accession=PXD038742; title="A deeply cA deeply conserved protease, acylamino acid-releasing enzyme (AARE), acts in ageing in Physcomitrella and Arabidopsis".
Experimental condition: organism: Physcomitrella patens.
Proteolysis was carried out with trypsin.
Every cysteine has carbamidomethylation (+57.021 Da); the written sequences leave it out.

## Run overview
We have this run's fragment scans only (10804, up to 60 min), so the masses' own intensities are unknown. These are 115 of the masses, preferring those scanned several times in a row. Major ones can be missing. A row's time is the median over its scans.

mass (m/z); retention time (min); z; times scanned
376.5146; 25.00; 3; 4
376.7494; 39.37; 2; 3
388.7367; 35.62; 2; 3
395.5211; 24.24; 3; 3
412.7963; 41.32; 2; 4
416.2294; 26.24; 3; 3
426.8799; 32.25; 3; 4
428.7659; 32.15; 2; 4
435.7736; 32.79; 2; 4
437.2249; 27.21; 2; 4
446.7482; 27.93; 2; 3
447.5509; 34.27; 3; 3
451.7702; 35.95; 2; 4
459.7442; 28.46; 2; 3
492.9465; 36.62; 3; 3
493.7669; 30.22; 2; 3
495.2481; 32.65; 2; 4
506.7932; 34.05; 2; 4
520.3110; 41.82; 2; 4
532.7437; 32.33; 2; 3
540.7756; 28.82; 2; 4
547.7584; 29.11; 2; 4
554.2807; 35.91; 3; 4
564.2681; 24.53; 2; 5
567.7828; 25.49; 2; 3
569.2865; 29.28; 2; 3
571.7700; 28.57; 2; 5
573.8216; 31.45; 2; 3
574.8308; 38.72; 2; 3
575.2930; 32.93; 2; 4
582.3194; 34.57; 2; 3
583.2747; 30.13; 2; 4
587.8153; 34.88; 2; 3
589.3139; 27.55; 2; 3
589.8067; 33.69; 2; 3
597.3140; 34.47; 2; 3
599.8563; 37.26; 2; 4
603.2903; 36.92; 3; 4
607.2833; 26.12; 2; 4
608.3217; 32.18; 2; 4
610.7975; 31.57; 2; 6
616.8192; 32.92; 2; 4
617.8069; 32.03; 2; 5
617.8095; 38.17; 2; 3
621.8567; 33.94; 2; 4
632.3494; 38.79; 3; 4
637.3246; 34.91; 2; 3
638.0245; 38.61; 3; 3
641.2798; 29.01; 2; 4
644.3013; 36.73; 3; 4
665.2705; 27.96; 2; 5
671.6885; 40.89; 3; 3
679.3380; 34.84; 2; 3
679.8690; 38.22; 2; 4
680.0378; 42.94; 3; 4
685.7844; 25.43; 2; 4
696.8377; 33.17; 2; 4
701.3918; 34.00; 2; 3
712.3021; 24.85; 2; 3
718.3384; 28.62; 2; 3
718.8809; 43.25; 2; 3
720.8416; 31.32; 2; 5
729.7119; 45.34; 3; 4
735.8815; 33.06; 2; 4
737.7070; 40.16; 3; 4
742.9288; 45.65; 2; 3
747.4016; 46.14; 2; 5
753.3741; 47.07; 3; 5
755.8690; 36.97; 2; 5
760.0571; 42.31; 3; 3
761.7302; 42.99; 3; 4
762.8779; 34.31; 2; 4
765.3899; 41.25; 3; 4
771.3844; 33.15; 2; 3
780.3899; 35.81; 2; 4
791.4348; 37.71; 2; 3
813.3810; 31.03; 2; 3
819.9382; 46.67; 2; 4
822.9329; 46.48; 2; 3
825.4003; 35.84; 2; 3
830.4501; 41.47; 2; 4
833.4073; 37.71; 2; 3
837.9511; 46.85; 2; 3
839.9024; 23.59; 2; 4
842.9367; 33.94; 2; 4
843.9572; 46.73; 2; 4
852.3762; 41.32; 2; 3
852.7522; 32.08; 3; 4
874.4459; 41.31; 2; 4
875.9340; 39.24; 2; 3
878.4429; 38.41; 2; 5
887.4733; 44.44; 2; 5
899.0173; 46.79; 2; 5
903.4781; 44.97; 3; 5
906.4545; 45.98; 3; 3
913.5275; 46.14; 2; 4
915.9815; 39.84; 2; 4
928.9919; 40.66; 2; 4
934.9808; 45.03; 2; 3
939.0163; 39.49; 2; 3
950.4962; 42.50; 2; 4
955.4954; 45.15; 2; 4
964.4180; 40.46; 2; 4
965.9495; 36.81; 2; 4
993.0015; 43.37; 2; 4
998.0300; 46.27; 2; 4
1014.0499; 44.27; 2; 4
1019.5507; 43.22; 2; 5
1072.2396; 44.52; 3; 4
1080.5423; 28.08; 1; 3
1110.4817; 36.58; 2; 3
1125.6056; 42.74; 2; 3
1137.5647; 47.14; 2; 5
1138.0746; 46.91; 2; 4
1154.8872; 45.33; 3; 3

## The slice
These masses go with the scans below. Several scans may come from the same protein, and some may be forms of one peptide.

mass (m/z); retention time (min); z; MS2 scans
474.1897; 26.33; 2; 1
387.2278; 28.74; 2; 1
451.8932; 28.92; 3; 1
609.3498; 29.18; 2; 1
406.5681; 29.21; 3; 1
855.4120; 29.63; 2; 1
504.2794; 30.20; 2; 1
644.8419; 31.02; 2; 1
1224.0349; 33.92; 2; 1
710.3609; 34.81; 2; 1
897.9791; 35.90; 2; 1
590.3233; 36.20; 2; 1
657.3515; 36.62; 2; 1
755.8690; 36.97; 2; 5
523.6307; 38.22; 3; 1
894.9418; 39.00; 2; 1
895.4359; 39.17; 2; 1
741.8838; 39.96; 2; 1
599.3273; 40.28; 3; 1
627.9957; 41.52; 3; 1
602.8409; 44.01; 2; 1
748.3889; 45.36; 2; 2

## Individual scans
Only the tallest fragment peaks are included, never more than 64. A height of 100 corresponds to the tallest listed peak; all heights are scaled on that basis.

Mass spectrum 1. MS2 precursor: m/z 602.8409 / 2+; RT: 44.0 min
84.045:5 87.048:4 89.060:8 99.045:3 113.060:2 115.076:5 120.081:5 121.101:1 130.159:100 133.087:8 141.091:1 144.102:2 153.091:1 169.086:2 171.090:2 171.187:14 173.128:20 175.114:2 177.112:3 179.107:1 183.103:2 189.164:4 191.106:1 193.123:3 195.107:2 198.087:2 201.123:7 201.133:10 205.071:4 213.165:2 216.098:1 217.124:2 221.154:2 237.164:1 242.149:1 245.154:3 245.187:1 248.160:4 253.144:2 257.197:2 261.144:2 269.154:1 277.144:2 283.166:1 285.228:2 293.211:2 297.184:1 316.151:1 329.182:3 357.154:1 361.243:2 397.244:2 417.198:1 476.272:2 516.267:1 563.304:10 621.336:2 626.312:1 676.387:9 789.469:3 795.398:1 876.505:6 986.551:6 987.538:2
Proposed sequence: SLQSLISDITK
Match probability: 0.99
Also possible: none
From: SOUL heme-binding protein (LOC112275823, A0A2K1IJH2, Physcomitrium patens)
Fragment annotation: 248.160 is y2, 361.243 is y3, 476.272 is y4, 563.304 is y5, 676.387 is y6, 789.469 is y7, 876.505 is y8, 201.123 is b2, 329.182 is b3, 986.551 is y9-H2O, 987.538 is y9-NH3, 173.128 is a2, 316.151 is int. ISD, 417.198 is int. SDIT, 84.045 is Imm-Q-NH3

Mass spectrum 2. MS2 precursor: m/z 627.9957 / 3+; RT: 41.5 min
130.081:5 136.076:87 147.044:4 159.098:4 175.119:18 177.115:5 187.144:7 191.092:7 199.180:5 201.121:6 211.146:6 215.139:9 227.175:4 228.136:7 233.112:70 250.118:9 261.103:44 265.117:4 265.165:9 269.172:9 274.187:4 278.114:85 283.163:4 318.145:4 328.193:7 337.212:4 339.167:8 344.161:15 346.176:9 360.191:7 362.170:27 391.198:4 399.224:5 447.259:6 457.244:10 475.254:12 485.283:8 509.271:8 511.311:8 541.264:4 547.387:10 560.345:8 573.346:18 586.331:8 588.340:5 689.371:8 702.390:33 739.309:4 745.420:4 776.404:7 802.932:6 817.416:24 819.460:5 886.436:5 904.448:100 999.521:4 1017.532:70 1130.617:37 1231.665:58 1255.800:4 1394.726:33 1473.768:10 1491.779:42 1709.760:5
Proposed sequence: YNLPYTLLSDEGNKVR
Match probability: 0.99
Also possible: none
From: thioredoxin-dependent peroxiredoxin (LOC112277170, A0A2K1IDG0, Physcomitrium patens)
Fragment annotation: 175.119 is y1, 274.187 is y2, 573.346 is y5, 702.390 is y6, 817.416 is y7, 904.448 is y8, 1017.532 is y9, 509.271 is y9²⁺, 1130.617 is y10, 1231.665 is y11, 1394.726 is y12, 1491.779 is y13, 802.932 is y14²⁺, 278.114 is b2, 391.198 is b3, 886.436 is y8-H2O, 999.521 is y9-H2O, 1473.768 is y13-H2O, 250.118 is a2, 187.144 is int. TL-CO, 199.180 is int. LL-CO, 201.121 is int. LS, 211.146 is int. LP, 215.139 is int. TL, 227.175 is int. LL, 228.136 is int. NL, 265.117 is int. YT, 344.161 is int. PYT-H2O, 362.170 is int. PYT, 475.254 is int. LPYT, 588.340 is int. PYTLL, 136.076 is Imm-Y

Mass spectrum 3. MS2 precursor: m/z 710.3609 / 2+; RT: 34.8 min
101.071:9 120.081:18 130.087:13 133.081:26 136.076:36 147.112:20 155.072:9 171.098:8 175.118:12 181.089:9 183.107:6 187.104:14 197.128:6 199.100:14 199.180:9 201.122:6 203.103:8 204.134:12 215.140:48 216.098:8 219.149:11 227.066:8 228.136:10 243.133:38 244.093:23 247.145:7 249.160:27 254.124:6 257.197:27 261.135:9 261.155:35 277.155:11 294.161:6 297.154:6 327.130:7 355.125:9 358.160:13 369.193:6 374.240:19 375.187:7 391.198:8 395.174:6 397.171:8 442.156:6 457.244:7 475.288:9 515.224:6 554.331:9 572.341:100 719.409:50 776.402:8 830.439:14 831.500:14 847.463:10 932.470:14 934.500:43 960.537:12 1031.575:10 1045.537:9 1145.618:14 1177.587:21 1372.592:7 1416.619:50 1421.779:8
Proposed sequence: IEDQSQFPTLGGK
Match probability: 0.99
Also possible: none
From: Hyaluronan/mRNA-binding protein domain-containing protein (LOC112284872, A9SND7, Physcomitrium patens)
Fragment annotation: 147.112 is y1, 204.134 is y2, 261.155 is y3, 374.240 is y4, 475.288 is y5, 572.341 is y6, 719.409 is y7, 847.463 is y8, 934.500 is y9, 1177.587 is y11, 243.133 is b2, 358.160 is b3, 130.087 is y1-NH3, 554.331 is y6-H2O, 830.439 is y8-NH3, 1045.537 is y10-NH3, 215.140 is a2, 216.098 is int. QS, 228.136 is int. LGG, 244.093 is int. DQ, 101.071 is Imm-Q, 120.081 is Imm-F

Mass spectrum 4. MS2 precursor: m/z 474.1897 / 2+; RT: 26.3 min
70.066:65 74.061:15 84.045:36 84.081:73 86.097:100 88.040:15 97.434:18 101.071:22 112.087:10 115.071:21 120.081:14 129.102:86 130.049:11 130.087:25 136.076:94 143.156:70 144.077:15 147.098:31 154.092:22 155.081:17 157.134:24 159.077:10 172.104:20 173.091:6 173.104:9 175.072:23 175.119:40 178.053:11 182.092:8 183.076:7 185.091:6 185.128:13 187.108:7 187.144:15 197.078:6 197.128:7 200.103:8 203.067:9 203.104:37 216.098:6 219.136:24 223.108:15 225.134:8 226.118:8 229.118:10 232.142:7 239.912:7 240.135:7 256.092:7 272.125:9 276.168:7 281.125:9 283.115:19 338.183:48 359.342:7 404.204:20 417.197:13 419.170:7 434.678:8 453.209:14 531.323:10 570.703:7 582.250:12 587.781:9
Proposed sequence: DSYEDYR
Match probability: 0.99
Also possible: none
From: thioredoxin-dependent peroxiredoxin (LOC112277170, A0A2K1IDG0, Physcomitrium patens)
Fragment annotation: 175.119 is y1, 338.183 is y2, 453.209 is y3, 582.250 is y4, 203.067 is b2, 283.115 is y4-NH3²⁺, 88.040 is a1, 175.072 is a2, 84.045 is Imm-E-H2O, 112.087 is Imm-R-NH3, 136.076 is Imm-Y

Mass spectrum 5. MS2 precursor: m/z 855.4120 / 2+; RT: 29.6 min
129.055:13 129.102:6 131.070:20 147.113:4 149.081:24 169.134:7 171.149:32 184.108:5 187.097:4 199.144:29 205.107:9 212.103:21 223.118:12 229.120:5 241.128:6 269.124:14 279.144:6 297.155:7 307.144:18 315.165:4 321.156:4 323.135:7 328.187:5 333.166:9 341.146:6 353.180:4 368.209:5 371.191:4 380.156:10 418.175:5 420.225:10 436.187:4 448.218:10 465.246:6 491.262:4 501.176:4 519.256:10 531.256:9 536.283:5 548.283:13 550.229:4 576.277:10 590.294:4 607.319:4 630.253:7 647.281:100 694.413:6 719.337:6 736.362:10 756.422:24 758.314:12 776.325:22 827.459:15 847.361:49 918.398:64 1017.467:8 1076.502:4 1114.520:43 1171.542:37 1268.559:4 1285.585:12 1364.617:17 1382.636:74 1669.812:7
Proposed sequence: VVEPNGPVAAEPNECK
Match probability: 0.99
Also possible: none
From: Uncharacterized protein (LOC112273308, A0A7I4C3X3, Physcomitrium patens)
Fragment annotation: 147.113 is y1, 307.144 is y2, 436.187 is y3, 550.229 is y4, 647.281 is y5, 776.325 is y6, 847.361 is y7, 918.398 is y8, 1017.467 is y9, 1114.520 is y10, 1171.542 is y11, 1285.585 is y12, 1382.636 is y13, 199.144 is b2, 328.187 is b3, 129.102 is y1-H2O, 418.175 is y3-H2O, 630.253 is y5-NH3, 758.314 is y6-H2O, 1268.559 is y12-NH3, 1364.617 is y13-H2O, 171.149 is a2, 184.108 is int. PN-CO, 212.103 is int. PN, 229.120 is int. VE, 269.124 is int. PNG, 323.135 is int. EPN-H2O, 341.146 is int. EPN, 371.191 is int. VAAE, 465.246 is int. PNGPV, 501.176 is int. PNEC, 536.283 is int. PNGPVA

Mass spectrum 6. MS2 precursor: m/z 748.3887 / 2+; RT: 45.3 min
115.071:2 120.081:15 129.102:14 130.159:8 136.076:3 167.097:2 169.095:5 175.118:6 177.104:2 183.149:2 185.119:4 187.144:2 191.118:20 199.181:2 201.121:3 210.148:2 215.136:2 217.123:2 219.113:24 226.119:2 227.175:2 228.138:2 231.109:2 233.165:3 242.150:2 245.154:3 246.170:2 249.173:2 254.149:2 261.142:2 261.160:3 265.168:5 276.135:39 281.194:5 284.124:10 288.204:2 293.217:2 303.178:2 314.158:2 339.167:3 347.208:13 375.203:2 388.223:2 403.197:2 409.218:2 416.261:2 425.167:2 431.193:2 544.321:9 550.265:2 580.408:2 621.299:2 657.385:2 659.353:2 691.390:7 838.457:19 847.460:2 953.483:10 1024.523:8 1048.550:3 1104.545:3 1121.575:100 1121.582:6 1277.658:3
Proposed sequence: AFGVPADFFGALAGR
Match probability: 0.99
Also possible: none
From: thioredoxin-dependent peroxiredoxin (LOC112277170, A0A2K1IDG0, Physcomitrium patens)
Fragment annotation: 175.118 is y1, 303.178 is y3, 416.261 is y4, 544.321 is y6, 691.390 is y7, 838.457 is y8, 953.483 is y9, 1024.523 is y10, 1121.575 is y11, 1277.658 is y13, 219.113 is b2, 276.135 is b3, 375.203 is b4, 1104.545 is y11-NH3, 191.118 is a2, 347.208 is a4, 242.150 is int. GAL, 254.149 is int. GVP, 284.124 is int. PAD, 431.193 is int. PADF, 120.081 is Imm-F

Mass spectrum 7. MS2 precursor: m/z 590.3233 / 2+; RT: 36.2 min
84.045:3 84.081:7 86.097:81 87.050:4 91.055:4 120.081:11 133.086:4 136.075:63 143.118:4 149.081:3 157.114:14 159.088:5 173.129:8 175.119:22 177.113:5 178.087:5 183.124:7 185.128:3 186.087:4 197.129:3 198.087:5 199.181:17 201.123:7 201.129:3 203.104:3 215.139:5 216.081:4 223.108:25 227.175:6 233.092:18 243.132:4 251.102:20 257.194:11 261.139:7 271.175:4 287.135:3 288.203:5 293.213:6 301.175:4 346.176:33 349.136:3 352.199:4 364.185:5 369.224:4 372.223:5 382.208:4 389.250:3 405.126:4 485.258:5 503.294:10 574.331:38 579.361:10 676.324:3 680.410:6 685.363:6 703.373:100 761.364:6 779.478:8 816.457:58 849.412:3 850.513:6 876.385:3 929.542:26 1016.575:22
Proposed sequence: YSLIEANTIR
Match probability: 0.99
Also possible: none
From: Lipocalin/cytosolic fatty-acid binding domain-containing protein (LOC112288626, A9SJW5, Physcomitrium patens)
Fragment annotation: 175.119 is y1, 288.203 is y2, 389.250 is y3, 503.294 is y4, 574.331 is y5, 703.373 is y6, 816.457 is y7, 929.542 is y8, 1016.575 is y9, 251.102 is b2, 364.185 is b3, 271.175 is y2-NH3, 372.223 is y3-NH3, 685.363 is y6-H2O, 233.092 is b2-H2O, 346.176 is b3-H2O, 223.108 is a2, 173.129 is int. SL-CO, 186.087 is int. AN, 197.129 is int. TI-H2O, 199.181 is int. LI-CO, 201.123 is int. SL, 215.139 is int. TI, 227.175 is int. LI, 243.132 is int. IE, 287.135 is int. ANT, 84.045 is Imm-E-H2O, 86.097 is Imm-L/I, 136.075 is Imm-Y

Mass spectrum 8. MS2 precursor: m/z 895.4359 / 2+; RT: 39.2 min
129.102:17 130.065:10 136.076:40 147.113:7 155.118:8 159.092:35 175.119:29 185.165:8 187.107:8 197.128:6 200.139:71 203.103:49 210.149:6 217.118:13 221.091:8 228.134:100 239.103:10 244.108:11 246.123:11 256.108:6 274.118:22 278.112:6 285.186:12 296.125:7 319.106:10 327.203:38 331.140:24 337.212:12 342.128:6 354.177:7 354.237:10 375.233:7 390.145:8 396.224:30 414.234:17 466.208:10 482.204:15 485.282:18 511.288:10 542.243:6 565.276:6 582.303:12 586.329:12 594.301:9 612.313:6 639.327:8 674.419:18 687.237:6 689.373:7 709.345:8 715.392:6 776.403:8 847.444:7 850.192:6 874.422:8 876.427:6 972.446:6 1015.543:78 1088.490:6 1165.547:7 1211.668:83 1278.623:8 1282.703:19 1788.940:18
Proposed sequence: YNN[+0.9840]DAPVPEDLSVSIR
Match probability: 0.65
Also possible: YN[+0.9840]NDAPVPEDLSVSIR, 0.10; something unlisted, 0.25
From: SOUL heme-binding protein (LOC112275823, A0A2K1IJH2, Physcomitrium patens), if the peptide is right
Fragment annotation, taking the likeliest candidate: 175.119 is y1, 375.233 is y3, 674.419 is y6, 1015.543 is y9, 1211.668 is y11, 1282.703 is y12, 278.112 is b2, 342.128 is int. PED, 542.243 is int. PEDLS, 136.076 is Imm-Y

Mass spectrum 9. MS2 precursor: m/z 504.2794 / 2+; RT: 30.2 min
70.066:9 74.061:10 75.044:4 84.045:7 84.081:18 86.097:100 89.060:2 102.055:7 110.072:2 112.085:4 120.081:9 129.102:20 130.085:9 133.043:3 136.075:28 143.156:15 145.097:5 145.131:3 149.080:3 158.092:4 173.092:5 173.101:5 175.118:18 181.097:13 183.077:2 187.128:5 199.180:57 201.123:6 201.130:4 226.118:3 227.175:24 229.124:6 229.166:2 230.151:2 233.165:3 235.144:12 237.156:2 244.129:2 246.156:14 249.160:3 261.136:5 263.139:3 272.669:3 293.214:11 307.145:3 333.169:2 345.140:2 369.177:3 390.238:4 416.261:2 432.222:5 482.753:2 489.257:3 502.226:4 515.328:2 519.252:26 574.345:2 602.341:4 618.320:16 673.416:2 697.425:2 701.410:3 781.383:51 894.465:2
Proposed sequence: IIYVSGEAR
Match probability: 0.99
Also possible: none
From: Lipocalin/cytosolic fatty-acid binding domain-containing protein (LOC112288626, A9SJW5, Physcomitrium patens)
Fragment annotation: 175.118 is y1, 246.156 is y2, 432.222 is y4, 519.252 is y5, 618.320 is y6, 781.383 is y7, 894.465 is y8, 227.175 is b2, 390.238 is b3, 158.092 is y1-NH3, 502.226 is y5-NH3, 199.180 is a2, 226.118 is int. VSG-H2O, 235.144 is int. YV-CO, 244.129 is int. VSG, 263.139 is int. YV, 345.140 is int. SGEA, 84.045 is Imm-E-H2O, 86.097 is Imm-L/I, 102.055 is Imm-E, 136.075 is Imm-Y

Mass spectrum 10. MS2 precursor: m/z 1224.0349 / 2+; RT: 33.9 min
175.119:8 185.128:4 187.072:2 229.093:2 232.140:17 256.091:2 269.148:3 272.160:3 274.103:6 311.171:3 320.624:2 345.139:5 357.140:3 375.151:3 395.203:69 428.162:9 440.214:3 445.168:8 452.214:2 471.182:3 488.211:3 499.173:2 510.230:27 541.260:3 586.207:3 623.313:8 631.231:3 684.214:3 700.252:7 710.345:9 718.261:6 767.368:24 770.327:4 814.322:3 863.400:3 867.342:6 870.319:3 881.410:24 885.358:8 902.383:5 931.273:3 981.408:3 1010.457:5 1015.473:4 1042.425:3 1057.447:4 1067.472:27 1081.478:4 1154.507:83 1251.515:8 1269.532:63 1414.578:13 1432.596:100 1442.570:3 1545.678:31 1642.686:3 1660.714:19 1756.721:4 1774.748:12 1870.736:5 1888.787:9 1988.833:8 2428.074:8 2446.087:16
Proposed sequence: ALSGETNNDIYDSGENGSIDYGR
Match probability: 0.99
Also possible: none
From: Alkaline/neutral invertase (LOC112287694, A0A2K1K060, Physcomitrium patens)
Fragment annotation: 175.119 is y1, 232.140 is y2, 395.203 is y3, 510.230 is y4, 623.313 is y5, 710.345 is y6, 767.368 is y7, 881.410 is y8, 1010.457 is y9, 1067.472 is y10, 1154.507 is y11, 1269.532 is y12, 1432.596 is y13, 1545.678 is y14, 1660.714 is y15, 1774.748 is y16, 1888.787 is y17, 185.128 is b2, 272.160 is b3, 902.383 is b9, 1015.473 is b10, 863.400 is y8-H2O, 1251.515 is y12-H2O, 1414.578 is y13-H2O, 1642.686 is y15-H2O, 311.171 is b4-H2O, 440.214 is b5-H2O, 541.260 is b6-H2O, 770.327 is b8-NH3, 885.358 is b9-NH3, 187.072 is int. GE, 229.093 is int. NN, 256.091 is int. SGE-H2O, 274.103 is int. SGE, 345.139 is int. ETN, 375.151 is int. SGET, 445.168 is int. TNND

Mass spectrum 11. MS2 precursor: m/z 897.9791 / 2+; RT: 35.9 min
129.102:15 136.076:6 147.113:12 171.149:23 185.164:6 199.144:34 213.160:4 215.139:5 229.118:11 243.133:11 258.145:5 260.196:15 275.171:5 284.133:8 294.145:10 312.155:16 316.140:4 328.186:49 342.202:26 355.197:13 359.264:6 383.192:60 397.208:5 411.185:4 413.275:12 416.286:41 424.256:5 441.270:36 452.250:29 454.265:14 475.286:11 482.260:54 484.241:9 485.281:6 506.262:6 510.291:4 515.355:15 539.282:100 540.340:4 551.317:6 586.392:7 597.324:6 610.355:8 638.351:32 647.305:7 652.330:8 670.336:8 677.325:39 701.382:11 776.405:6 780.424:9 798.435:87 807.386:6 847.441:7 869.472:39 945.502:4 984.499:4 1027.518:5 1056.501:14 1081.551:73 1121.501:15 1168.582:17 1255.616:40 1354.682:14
Proposed sequence: VVELVSSPDAPPESIQK
Match probability: 0.99
Also possible: none
From: NAD(P)-binding domain-containing protein (LOC112283728, A9S7D1, Physcomitrium patens)
Fragment annotation: 147.113 is y1, 275.171 is y2, 475.286 is y4, 701.382 is y6, 798.435 is y7, 869.472 is y8, 984.499 is y9, 1081.551 is y10, 1168.582 is y11, 1255.616 is y12, 1354.682 is y13, 199.144 is b2, 328.186 is b3, 441.270 is b4, 540.340 is b5, 129.102 is y1-H2O, 258.145 is y2-NH3, 780.424 is y7-H2O, 484.241 is y9-NH3²⁺, 171.149 is a2, 413.275 is a4, 185.164 is int. LV-CO, 213.160 is int. LV, 215.139 is int. EL-CO, 229.118 is int. VE, 243.133 is int. EL, 342.202 is int. VEL, 411.185 is int. PPES, 652.330 is int. PPESIQ

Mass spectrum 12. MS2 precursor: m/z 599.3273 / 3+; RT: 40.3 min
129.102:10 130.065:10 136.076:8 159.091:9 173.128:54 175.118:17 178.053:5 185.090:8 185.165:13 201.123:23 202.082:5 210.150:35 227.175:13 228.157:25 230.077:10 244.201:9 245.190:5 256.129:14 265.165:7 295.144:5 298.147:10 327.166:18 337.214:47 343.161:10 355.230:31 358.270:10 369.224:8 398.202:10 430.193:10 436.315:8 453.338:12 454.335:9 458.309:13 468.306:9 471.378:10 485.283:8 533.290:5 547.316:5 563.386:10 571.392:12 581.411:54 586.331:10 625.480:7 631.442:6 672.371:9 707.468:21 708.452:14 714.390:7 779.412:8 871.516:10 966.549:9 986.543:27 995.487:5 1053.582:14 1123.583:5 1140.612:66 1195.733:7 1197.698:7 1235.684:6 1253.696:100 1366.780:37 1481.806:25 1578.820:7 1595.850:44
Proposed sequence: SLNDIISSGLSSPRPPR
Match probability: 0.70
Also possible: SINDIISSGLSSPRPPR, 0.25
From: Alkaline/neutral invertase (LOC112287694, A0A2K1K060, Physcomitrium patens)
Fragment annotation, taking the likeliest candidate: 175.118 is y1, 369.224 is y3, 966.549 is y9, 1053.582 is y10, 1140.612 is y11, 1253.696 is y12, 1366.780 is y13, 1481.806 is y14, 1595.850 is y15, 201.123 is b2, 430.193 is b4, 779.412 is y7-NH3, 1123.583 is y11-NH3, 1235.684 is y12-H2O, 1578.820 is y15-NH3, 173.128 is a2, 202.082 is int. ND-CO, 227.175 is int. II, 230.077 is int. ND, 343.161 is int. LND
Probable second peptide in the scan: VIDYHIGLLR (2+), giving 458.309 is y4, 571.392 is y5, 708.452 is y6, 871.516 is y7, 986.543 is y8

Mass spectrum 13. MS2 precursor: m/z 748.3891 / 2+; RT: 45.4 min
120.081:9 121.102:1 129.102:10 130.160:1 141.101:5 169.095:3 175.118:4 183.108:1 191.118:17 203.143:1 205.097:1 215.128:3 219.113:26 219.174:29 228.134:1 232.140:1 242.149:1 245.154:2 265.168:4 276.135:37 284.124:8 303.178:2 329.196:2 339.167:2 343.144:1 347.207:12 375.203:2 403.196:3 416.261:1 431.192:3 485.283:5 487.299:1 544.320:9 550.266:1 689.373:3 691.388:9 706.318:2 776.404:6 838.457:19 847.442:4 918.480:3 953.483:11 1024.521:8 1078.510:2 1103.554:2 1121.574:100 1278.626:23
The same precursor as scan 6 and at about the same time. Recurring here: that scan's y3, y4, y6, y7, y8, y9, y10 and y11.
Proposed sequence: AFGVPADFFGALAGR
Match probability: 0.99
Also possible: none
From: thioredoxin-dependent peroxiredoxin (LOC112277170, A0A2K1IDG0, Physcomitrium patens)
Fragment annotation: 175.118 is y1, 232.140 is y2, 303.178 is y3, 416.261 is y4, 487.299 is y5, 544.320 is y6, 691.388 is y7, 838.457 is y8, 953.483 is y9, 1024.521 is y10, 1121.574 is y11, 219.113 is b2, 276.135 is b3, 375.203 is b4, 1103.554 is y11-H2O, 191.118 is a2, 347.207 is a4, 141.101 is int. PA-CO, 169.095 is int. PA, 205.097 is int. FG, 242.149 is int. GAL, 284.124 is int. PAD, 431.192 is int. PADF, 120.081 is Imm-F

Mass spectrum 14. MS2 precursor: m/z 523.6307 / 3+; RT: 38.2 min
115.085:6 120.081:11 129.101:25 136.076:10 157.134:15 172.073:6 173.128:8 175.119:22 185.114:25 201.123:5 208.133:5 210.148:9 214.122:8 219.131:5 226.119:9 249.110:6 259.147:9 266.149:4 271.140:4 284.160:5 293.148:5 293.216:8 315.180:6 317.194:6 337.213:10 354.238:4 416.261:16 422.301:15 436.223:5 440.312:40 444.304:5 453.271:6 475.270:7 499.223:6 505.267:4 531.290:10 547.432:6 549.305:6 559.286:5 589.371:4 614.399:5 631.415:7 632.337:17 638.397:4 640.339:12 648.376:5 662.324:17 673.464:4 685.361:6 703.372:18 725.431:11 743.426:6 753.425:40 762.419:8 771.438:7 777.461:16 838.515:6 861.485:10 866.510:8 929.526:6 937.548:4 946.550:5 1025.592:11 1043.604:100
Proposed sequence: DGTRPLLIATDVAAR
Match probability: 0.99
Also possible: none
From: RNA helicase (LOC112274253, A0A2K1IQS2, Physcomitrium patens)
Fragment annotation: 175.119 is y1, 317.194 is y3, 416.261 is y4, 531.290 is y5, 266.149 is y5²⁺, 632.337 is y6, 703.372 is y7, 640.339 is b6, 753.425 is b7, 866.510 is b8, 937.548 is b9, 685.361 is y7-H2O, 1025.592 is y10-NH3, 725.431 is a7, 838.515 is a8, 315.180 is int. GTR

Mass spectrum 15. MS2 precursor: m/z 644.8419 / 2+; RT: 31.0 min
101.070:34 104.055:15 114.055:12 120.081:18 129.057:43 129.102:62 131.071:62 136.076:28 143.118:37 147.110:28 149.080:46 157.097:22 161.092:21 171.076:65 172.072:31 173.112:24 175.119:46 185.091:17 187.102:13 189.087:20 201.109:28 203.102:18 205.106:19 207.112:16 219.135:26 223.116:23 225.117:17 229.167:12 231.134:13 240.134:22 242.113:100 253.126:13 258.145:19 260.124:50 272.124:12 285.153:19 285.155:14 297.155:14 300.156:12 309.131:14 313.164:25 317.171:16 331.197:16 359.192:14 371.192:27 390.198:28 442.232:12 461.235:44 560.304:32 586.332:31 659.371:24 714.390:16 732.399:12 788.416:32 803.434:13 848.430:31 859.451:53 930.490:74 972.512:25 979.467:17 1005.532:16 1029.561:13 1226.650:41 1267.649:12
Proposed sequence: TSAVAAEVVANEK
Match probability: 0.99
Also possible: none
From: RNA helicase (LOC112274253, A0A2K1IQS2, Physcomitrium patens)
Fragment annotation: 390.198 is y3, 461.235 is y4, 560.304 is y5, 659.371 is y6, 788.416 is y7, 859.451 is y8, 930.490 is y9, 1029.561 is y10, 189.087 is b2, 260.124 is b3, 359.192 is b4, 129.102 is y1-H2O, 258.145 is y2-H2O, 171.076 is b2-H2O, 242.113 is b3-H2O, 161.092 is a2, 331.197 is a4, 272.124 is int. AAE, 285.155 is int. VAN, 300.156 is int. AEV, 371.192 is int. VAAE

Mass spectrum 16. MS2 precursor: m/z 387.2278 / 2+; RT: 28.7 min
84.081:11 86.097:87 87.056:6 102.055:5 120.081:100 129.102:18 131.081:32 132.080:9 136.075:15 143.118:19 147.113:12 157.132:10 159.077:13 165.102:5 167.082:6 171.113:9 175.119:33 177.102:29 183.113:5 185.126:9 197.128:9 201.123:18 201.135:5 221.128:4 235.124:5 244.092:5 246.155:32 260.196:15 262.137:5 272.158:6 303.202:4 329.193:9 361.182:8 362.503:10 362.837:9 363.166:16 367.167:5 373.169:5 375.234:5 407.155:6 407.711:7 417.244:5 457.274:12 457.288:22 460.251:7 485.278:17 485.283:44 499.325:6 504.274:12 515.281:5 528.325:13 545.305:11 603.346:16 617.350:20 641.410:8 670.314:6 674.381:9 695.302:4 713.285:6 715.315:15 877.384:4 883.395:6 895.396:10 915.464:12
Proposed sequence: VAVESLR
Match probability: 0.99
Also possible: none
From: NAD(P)-binding domain-containing protein (LOC112283728, A9S7D1, Physcomitrium patens)
Fragment annotation: 175.119 is y1, 375.234 is y3, 504.274 is y4, 603.346 is y5, 674.381 is y6, 171.113 is b2, 143.118 is a2, 86.097 is Imm-L/I, 102.055 is Imm-E

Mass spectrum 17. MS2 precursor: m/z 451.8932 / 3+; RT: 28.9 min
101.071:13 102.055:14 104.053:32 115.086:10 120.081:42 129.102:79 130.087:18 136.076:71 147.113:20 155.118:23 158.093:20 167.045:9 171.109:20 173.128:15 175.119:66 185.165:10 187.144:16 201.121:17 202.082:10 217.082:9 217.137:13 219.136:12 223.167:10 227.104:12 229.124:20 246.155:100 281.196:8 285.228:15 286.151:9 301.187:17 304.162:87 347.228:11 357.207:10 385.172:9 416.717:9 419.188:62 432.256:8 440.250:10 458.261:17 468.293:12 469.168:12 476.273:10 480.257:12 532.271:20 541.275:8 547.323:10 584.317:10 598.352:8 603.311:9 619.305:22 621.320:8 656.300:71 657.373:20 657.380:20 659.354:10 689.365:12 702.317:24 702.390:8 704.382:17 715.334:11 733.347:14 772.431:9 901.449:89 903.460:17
Proposed sequence: KIDTYNSLDER
Match probability: 0.99
Also possible: none
From: Alkaline/neutral invertase (LOC112287694, A0A2K1K060, Physcomitrium patens)
Fragment annotation: 175.119 is y1, 304.162 is y2, 419.188 is y3, 532.271 is y4, 619.305 is y5, 733.347 is y6, 458.261 is b4, 621.320 is b5, 158.093 is y1-NH3, 286.151 is y2-H2O, 715.334 is y6-H2O, 440.250 is b4-H2O, 603.311 is b5-H2O, 102.055 is Imm-E, 136.076 is Imm-Y

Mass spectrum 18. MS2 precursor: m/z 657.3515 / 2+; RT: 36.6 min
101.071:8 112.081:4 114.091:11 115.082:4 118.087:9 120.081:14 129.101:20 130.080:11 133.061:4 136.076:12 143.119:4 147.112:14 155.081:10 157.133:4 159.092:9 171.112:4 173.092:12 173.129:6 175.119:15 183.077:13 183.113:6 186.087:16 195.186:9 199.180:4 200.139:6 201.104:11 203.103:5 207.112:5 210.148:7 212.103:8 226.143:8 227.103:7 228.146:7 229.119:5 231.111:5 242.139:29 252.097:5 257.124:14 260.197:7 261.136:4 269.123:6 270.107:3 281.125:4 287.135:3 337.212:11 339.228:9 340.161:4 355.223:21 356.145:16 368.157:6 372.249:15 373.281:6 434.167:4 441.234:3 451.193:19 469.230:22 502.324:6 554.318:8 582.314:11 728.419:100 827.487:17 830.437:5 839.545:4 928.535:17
Proposed sequence: EAGQTVPEELLK
Match probability: 0.99
Also possible: none
From: RNA helicase (LOC112274253, A0A2K1IQS2, Physcomitrium patens)
Fragment annotation: 147.112 is y1, 260.197 is y2, 373.281 is y3, 502.324 is y4, 728.419 is y6, 827.487 is y7, 928.535 is y8, 129.101 is y1-H2O, 183.077 is b2-H2O, 368.157 is b4-H2O, 173.092 is a2, 257.124 is int. AGQ, 269.123 is int. GQT-H2O, 287.135 is int. GQT, 356.145 is int. PEE, 469.230 is int. PEEL, 582.314 is int. PEELL, 101.071 is Imm-Q

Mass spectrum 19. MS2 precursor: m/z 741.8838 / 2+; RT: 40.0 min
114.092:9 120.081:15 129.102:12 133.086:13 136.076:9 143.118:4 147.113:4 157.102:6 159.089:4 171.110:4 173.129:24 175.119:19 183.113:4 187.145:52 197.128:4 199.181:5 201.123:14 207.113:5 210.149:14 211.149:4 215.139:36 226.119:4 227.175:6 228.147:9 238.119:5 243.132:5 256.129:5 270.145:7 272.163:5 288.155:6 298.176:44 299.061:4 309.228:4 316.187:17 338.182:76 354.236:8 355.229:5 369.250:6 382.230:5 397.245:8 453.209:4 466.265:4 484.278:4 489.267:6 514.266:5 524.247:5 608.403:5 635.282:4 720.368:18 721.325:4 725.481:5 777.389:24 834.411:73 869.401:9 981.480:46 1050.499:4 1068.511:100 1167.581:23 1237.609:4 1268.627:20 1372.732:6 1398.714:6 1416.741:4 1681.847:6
Proposed sequence: TLTVSFGGPVADYR
Match probability: 0.99
Also possible: none
From: Lipocalin/cytosolic fatty-acid binding domain-containing protein (LOC112288626, A9SJW5, Physcomitrium patens)
Fragment annotation: 175.119 is y1, 338.182 is y2, 453.209 is y3, 524.247 is y4, 720.368 is y6, 777.389 is y7, 834.411 is y8, 981.480 is y9, 1068.511 is y10, 1167.581 is y11, 1268.627 is y12, 215.139 is b2, 316.187 is b3, 1050.499 is y10-H2O, 197.128 is b2-H2O, 298.176 is b3-H2O, 397.245 is b4-H2O, 484.278 is b5-H2O, 187.145 is a2, 173.129 is int. TV-CO, 183.113 is int. TV-H2O, 201.123 is int. TV, 270.145 is int. TVS-H2O, 288.155 is int. TVS, 120.081 is Imm-F, 136.076 is Imm-Y

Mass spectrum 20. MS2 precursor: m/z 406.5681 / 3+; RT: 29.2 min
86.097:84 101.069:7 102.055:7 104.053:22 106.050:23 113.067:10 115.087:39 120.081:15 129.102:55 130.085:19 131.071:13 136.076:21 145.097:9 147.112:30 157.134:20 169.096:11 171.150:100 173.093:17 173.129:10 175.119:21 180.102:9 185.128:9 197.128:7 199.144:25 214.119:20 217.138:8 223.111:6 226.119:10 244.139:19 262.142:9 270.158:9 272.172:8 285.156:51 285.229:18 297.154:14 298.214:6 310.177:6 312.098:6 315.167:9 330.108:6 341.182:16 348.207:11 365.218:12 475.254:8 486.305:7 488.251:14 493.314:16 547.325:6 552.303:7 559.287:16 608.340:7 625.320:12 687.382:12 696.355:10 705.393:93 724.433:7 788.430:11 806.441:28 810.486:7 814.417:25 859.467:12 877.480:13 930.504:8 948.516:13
Proposed sequence: VVAAATPDKFAK
Match probability: 0.99
Also possible: none
From: Uncharacterized protein (LOC112273308, A0A7I4C3X3, Physcomitrium patens)
Fragment annotation: 147.112 is y1, 365.218 is y3, 493.314 is y4, 608.340 is y5, 705.393 is y6, 806.441 is y7, 877.480 is y8, 948.516 is y9, 199.144 is b2, 129.102 is y1-H2O, 130.085 is y1-NH3, 687.382 is y6-H2O, 788.430 is y7-H2O, 859.467 is y8-H2O, 930.504 is y9-H2O, 171.150 is a2, 214.119 is int. AAA, 315.167 is int. AAAT, 341.182 is int. PDK, 488.251 is int. PDKF, 559.287 is int. PDKFA, 120.081 is Imm-F

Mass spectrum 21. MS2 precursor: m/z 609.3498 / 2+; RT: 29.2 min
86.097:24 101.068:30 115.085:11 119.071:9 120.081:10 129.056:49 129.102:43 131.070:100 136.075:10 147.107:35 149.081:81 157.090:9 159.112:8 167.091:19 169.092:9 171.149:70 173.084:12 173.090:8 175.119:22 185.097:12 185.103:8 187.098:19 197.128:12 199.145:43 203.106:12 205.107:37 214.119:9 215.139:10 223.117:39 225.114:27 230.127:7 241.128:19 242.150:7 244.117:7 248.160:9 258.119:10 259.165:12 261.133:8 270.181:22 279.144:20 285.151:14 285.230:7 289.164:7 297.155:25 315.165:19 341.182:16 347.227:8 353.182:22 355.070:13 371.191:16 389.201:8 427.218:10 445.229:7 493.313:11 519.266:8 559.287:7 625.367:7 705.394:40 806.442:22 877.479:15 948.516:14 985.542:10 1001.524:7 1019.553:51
The same neutral mass as scan 20, at another charge and at about the same time. Shared peaks include that scan's b2, y4, y6, y7, y8 and y9.
Proposed sequence: VVAAATPDKFAK
Match probability: 0.99
Also possible: none
From: Uncharacterized protein (LOC112273308, A0A7I4C3X3, Physcomitrium patens)
Fragment annotation: 493.313 is y4, 705.394 is y6, 806.442 is y7, 877.479 is y8, 948.516 is y9, 1019.553 is y10, 199.145 is b2, 270.181 is b3, 129.102 is y1-H2O, 171.149 is a2, 214.119 is int. AAA, 242.150 is int. VAA, 315.165 is int. AAAT, 341.182 is int. PDK, 559.287 is int. PDKFA, 120.081 is Imm-F

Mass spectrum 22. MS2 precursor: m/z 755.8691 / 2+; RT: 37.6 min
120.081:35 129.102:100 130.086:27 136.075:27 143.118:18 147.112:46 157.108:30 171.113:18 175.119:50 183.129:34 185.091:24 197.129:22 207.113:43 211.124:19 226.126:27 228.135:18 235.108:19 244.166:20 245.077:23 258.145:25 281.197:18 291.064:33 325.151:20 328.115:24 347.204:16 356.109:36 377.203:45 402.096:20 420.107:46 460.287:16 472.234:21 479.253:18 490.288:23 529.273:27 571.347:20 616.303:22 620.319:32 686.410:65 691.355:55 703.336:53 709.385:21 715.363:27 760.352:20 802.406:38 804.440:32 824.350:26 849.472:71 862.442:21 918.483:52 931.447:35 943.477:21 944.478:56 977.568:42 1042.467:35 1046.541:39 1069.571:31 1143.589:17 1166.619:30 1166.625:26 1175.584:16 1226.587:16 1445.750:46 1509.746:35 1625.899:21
Proposed sequence: SFTEQNLACITAR
Match probability: 0.99
Also possible: none
From: Lipocalin/cytosolic fatty-acid binding domain-containing protein (LOC112288626, A9SJW5, Physcomitrium patens)
Fragment annotation: 175.119 is y1, 347.204 is y3, 460.287 is y4, 620.319 is y5, 691.355 is y6, 804.440 is y7, 918.483 is y8, 1046.541 is y9, 1175.584 is y10, 235.108 is b2, 157.108 is y1-H2O, 207.113 is a2, 120.081 is Imm-F

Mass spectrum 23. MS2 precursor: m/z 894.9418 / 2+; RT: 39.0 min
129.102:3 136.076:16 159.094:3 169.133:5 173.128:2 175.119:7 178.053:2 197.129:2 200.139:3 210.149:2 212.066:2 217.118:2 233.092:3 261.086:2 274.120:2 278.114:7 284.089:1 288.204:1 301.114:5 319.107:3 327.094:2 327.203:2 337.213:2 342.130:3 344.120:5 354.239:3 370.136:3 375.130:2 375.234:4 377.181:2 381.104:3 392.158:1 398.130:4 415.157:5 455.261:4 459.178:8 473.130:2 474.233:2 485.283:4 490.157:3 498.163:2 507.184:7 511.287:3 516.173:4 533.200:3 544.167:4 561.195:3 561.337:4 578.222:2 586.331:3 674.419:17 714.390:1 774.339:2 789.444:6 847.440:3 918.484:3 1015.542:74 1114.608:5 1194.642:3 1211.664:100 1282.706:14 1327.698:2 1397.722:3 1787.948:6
Proposed sequence: YNNDAPVPEDLSVSIR
Match probability: 0.99
Also possible: none
From: SOUL heme-binding protein (LOC112275823, A0A2K1IJH2, Physcomitrium patens)
Fragment annotation: 175.119 is y1, 288.204 is y2, 375.234 is y3, 561.337 is y5, 674.419 is y6, 789.444 is y7, 918.484 is y8, 1015.542 is y9, 1114.608 is y10, 1211.664 is y11, 1282.706 is y12, 1397.722 is y13, 278.114 is b2, 392.158 is b3, 507.184 is b4, 578.222 is b5, 774.339 is b7, 1194.642 is y11-NH3, 261.086 is b2-NH3, 375.130 is b3-NH3, 490.157 is b4-NH3, 561.195 is b5-NH3, 169.133 is int. PV-CO, 197.129 is int. PV, 301.114 is int. NDA, 342.130 is int. PED, 344.120 is int. NND, 415.157 is int. NNDA, 136.076 is Imm-Y

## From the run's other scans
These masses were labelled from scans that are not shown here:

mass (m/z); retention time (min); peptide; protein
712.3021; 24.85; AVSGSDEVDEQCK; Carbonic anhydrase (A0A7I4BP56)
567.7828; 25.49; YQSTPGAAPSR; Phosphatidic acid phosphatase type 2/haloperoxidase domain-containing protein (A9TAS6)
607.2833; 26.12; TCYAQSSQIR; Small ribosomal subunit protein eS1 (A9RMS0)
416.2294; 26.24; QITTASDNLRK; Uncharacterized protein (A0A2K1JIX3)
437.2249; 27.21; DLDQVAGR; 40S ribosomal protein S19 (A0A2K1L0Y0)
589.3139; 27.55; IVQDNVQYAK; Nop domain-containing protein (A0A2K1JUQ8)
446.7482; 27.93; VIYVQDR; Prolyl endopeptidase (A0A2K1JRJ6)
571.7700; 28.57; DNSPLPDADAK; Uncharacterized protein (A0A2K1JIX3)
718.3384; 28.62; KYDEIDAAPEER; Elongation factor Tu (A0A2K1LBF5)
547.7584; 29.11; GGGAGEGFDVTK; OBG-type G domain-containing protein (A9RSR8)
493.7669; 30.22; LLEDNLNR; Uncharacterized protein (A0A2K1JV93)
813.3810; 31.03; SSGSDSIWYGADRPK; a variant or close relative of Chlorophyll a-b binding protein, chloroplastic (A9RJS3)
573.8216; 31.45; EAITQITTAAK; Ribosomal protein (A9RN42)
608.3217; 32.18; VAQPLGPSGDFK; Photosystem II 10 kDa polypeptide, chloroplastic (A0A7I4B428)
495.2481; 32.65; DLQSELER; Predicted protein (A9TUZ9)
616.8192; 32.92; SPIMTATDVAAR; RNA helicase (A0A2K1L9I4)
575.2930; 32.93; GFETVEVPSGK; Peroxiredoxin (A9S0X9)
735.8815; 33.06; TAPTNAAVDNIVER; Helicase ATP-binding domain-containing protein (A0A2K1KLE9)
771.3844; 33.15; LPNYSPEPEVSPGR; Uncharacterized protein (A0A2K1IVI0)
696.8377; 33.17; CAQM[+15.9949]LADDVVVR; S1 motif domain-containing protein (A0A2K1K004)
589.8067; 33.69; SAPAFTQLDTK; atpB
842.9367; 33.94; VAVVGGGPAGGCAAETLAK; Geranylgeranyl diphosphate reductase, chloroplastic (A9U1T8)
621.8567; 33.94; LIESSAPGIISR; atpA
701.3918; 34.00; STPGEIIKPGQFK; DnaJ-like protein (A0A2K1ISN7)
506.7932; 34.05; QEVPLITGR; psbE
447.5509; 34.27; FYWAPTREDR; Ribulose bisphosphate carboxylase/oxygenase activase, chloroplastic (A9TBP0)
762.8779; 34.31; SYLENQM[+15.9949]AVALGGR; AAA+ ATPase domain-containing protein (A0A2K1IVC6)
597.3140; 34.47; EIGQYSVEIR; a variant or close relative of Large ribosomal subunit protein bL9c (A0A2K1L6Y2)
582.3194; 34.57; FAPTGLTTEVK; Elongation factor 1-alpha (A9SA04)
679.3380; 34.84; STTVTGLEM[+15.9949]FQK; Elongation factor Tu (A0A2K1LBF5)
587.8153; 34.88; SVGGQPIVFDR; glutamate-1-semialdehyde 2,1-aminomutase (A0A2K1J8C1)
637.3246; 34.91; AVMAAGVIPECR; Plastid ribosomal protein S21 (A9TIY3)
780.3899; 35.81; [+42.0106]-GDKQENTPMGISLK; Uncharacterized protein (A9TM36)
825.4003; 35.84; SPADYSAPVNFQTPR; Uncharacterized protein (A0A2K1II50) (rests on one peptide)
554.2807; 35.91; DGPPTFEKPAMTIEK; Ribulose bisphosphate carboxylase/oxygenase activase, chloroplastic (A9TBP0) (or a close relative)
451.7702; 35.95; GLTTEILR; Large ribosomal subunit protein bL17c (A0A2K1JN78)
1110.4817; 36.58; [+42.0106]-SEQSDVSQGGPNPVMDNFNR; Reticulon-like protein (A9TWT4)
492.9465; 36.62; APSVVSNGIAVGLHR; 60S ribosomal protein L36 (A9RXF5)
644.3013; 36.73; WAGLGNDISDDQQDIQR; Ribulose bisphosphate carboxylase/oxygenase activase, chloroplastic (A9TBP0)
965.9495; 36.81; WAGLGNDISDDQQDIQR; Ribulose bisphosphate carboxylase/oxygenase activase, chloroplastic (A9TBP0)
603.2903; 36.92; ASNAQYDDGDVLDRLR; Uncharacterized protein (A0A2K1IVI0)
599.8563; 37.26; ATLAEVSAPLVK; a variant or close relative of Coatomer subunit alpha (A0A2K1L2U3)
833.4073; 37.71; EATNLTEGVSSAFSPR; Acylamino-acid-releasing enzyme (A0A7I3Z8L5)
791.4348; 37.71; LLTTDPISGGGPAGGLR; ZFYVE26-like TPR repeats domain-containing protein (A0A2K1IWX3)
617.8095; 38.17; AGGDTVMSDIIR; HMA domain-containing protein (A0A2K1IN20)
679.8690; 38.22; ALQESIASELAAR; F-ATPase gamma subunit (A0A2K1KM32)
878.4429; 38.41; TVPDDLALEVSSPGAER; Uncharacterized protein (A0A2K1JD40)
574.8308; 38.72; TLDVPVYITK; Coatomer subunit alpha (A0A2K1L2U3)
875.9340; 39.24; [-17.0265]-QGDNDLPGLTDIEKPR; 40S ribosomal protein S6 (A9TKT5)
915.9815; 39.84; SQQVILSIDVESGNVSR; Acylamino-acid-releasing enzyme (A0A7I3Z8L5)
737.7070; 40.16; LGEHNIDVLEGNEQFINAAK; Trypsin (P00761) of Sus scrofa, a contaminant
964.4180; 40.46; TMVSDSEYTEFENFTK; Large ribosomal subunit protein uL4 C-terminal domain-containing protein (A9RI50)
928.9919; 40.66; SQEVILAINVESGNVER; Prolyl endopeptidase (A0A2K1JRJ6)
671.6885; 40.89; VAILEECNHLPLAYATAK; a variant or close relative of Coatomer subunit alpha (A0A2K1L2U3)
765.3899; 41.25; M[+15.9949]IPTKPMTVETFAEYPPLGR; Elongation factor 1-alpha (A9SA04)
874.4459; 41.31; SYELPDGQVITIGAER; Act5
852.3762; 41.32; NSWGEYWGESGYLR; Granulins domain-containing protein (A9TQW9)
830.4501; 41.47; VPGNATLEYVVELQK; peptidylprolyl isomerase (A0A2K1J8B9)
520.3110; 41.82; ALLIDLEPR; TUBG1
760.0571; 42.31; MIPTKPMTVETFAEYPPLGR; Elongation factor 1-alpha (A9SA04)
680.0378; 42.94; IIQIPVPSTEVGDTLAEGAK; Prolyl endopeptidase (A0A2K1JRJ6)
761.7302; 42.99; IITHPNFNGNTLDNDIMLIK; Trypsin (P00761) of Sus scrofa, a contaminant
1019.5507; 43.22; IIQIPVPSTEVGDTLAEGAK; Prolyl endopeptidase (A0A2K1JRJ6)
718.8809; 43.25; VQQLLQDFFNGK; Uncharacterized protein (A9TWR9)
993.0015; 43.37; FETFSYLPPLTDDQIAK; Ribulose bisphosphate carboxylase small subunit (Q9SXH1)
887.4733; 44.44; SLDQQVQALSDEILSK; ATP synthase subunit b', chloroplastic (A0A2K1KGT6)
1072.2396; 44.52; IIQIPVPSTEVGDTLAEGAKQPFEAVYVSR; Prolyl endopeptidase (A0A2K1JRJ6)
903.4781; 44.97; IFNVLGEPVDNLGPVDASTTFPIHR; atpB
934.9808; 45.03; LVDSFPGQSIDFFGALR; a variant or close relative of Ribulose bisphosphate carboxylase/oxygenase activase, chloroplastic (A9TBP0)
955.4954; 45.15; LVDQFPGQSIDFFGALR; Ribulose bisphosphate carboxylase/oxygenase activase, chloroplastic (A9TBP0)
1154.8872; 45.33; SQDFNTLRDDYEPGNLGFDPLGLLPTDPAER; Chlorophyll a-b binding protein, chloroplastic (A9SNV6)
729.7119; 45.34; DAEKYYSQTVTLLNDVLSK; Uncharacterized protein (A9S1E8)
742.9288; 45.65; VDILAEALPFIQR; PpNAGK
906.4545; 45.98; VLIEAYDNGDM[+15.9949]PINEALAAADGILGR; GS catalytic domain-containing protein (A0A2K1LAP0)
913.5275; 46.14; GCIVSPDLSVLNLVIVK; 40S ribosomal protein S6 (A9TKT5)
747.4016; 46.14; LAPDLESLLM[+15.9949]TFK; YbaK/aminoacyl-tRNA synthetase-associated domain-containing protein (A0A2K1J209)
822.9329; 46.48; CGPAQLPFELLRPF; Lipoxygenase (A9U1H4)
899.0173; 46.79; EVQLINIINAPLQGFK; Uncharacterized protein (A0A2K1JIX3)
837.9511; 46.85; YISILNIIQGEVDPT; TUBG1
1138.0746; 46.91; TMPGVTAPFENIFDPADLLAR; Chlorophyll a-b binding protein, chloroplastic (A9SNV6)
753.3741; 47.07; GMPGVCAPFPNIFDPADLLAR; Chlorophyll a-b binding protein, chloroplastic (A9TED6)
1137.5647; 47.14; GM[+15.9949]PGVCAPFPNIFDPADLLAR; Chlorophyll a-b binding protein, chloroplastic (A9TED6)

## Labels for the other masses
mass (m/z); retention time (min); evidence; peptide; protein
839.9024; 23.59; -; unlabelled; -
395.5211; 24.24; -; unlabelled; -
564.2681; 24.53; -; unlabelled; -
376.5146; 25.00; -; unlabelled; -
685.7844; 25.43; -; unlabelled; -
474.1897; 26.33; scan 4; DSYEDYR; thioredoxin-dependent peroxiredoxin (A0A2K1IDG0)
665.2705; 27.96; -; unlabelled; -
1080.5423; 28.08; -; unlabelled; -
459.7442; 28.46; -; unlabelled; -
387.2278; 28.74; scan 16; VAVESLR; NAD(P)-binding domain-containing protein (A9S7D1)
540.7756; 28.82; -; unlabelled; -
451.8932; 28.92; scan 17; KIDTYNSLDER; Alkaline/neutral invertase (A0A2K1K060)
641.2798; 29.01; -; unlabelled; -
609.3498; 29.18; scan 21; VVAAATPDKFAK; Uncharacterized protein (A0A7I4C3X3)
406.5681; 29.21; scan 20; VVAAATPDKFAK; Uncharacterized protein (A0A7I4C3X3)
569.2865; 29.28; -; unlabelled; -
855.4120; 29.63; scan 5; VVEPNGPVAAEPNECK; Uncharacterized protein (A0A7I4C3X3)
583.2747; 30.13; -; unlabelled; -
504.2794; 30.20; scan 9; IIYVSGEAR; Lipocalin/cytosolic fatty-acid binding domain-containing protein (A9SJW5)
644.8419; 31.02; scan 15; TSAVAAEVVANEK; RNA helicase (A0A2K1IQS2)
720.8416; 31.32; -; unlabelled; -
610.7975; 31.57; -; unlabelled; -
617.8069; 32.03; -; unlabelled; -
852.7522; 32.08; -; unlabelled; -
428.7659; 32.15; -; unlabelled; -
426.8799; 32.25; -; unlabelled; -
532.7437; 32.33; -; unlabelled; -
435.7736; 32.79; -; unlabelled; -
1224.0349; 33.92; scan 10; ALSGETNNDIYDSGENGSIDYGR; Alkaline/neutral invertase (A0A2K1K060)
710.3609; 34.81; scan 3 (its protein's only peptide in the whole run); IEDQSQFPTLGGK; Hyaluronan/mRNA-binding protein domain-containing protein (A9SND7) (rests on one peptide)
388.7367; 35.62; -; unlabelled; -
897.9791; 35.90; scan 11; VVELVSSPDAPPESIQK; NAD(P)-binding domain-containing protein (A9S7D1)
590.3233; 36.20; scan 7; YSLIEANTIR; Lipocalin/cytosolic fatty-acid binding domain-containing protein (A9SJW5)
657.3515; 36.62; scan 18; EAGQTVPEELLK; RNA helicase (A0A2K1IQS2)
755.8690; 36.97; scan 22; SFTEQNLACITAR; Lipocalin/cytosolic fatty-acid binding domain-containing protein (A9SJW5)
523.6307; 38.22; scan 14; DGTRPLLIATDVAAR; RNA helicase (A0A2K1IQS2)
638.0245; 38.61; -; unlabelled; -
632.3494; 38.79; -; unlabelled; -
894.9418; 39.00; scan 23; YNNDAPVPEDLSVSIR; SOUL heme-binding protein (A0A2K1IJH2)
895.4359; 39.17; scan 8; YNN[+0.9840]DAPVPEDLSVSIR (uncertain); SOUL heme-binding protein (A0A2K1IJH2), if the peptide is right
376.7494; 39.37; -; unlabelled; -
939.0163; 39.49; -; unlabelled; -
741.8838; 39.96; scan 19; TLTVSFGGPVADYR; Lipocalin/cytosolic fatty-acid binding domain-containing protein (A9SJW5)
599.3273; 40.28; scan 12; SLNDIISSGLSSPRPPR (I or L uncertain); Alkaline/neutral invertase (A0A2K1K060)
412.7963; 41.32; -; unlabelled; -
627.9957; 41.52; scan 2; YNLPYTLLSDEGNKVR; thioredoxin-dependent peroxiredoxin (A0A2K1IDG0)
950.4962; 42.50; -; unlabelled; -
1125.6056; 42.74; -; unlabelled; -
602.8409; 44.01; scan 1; SLQSLISDITK; SOUL heme-binding protein (A0A2K1IJH2)
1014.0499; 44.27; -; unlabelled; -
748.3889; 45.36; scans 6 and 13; AFGVPADFFGALAGR; thioredoxin-dependent peroxiredoxin (A0A2K1IDG0)
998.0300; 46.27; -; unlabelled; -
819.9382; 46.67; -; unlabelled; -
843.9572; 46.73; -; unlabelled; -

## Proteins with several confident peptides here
- Scans 1 and 23: 2 peptides of SOUL heme-binding protein (LOC112275823, A0A2K1IJH2, Physcomitrium patens). These scans cover residues 67-77 and 206-221 of its 301 residues. Scan 8 may belong here too.
- Scans 2, 4, 6 and 13: 3 peptides of thioredoxin-dependent peroxiredoxin (LOC112277170, A0A2K1IDG0, Physcomitrium patens). These scans cover residues 124-130, 154-169 and 171-185 of its 219 residues.
- Scans 5, 20 and 21: 2 peptides of Uncharacterized protein (LOC112273308, A0A7I4C3X3, Physcomitrium patens). These scans cover residues 1127-1142 and 1445-1456 of its 1718 residues.
- Scans 7, 9, 19 and 22: 4 peptides of Lipocalin/cytosolic fatty-acid binding domain-containing protein (LOC112288626, A9SJW5, Physcomitrium patens). These scans cover residues 90-112 and 138-160 of its 231 residues.
- Scans 10, 12 and 17: 3 peptides of Alkaline/neutral invertase (LOC112287694, A0A2K1K060, Physcomitrium patens). These scans cover residues 7-29 and 37-64 of its 567 residues.
- Scans 11 and 16: 2 peptides of NAD(P)-binding domain-containing protein (LOC112283728, A9S7D1, Physcomitrium patens). These scans cover residues 291-297 and 305-321 of its 327 residues.
- Scans 14, 15 and 18: 3 peptides of RNA helicase (LOC112274253, A0A2K1IQS2, Physcomitrium patens). These scans cover residues 99-111, 427-441 and 500-511 of its 549 residues.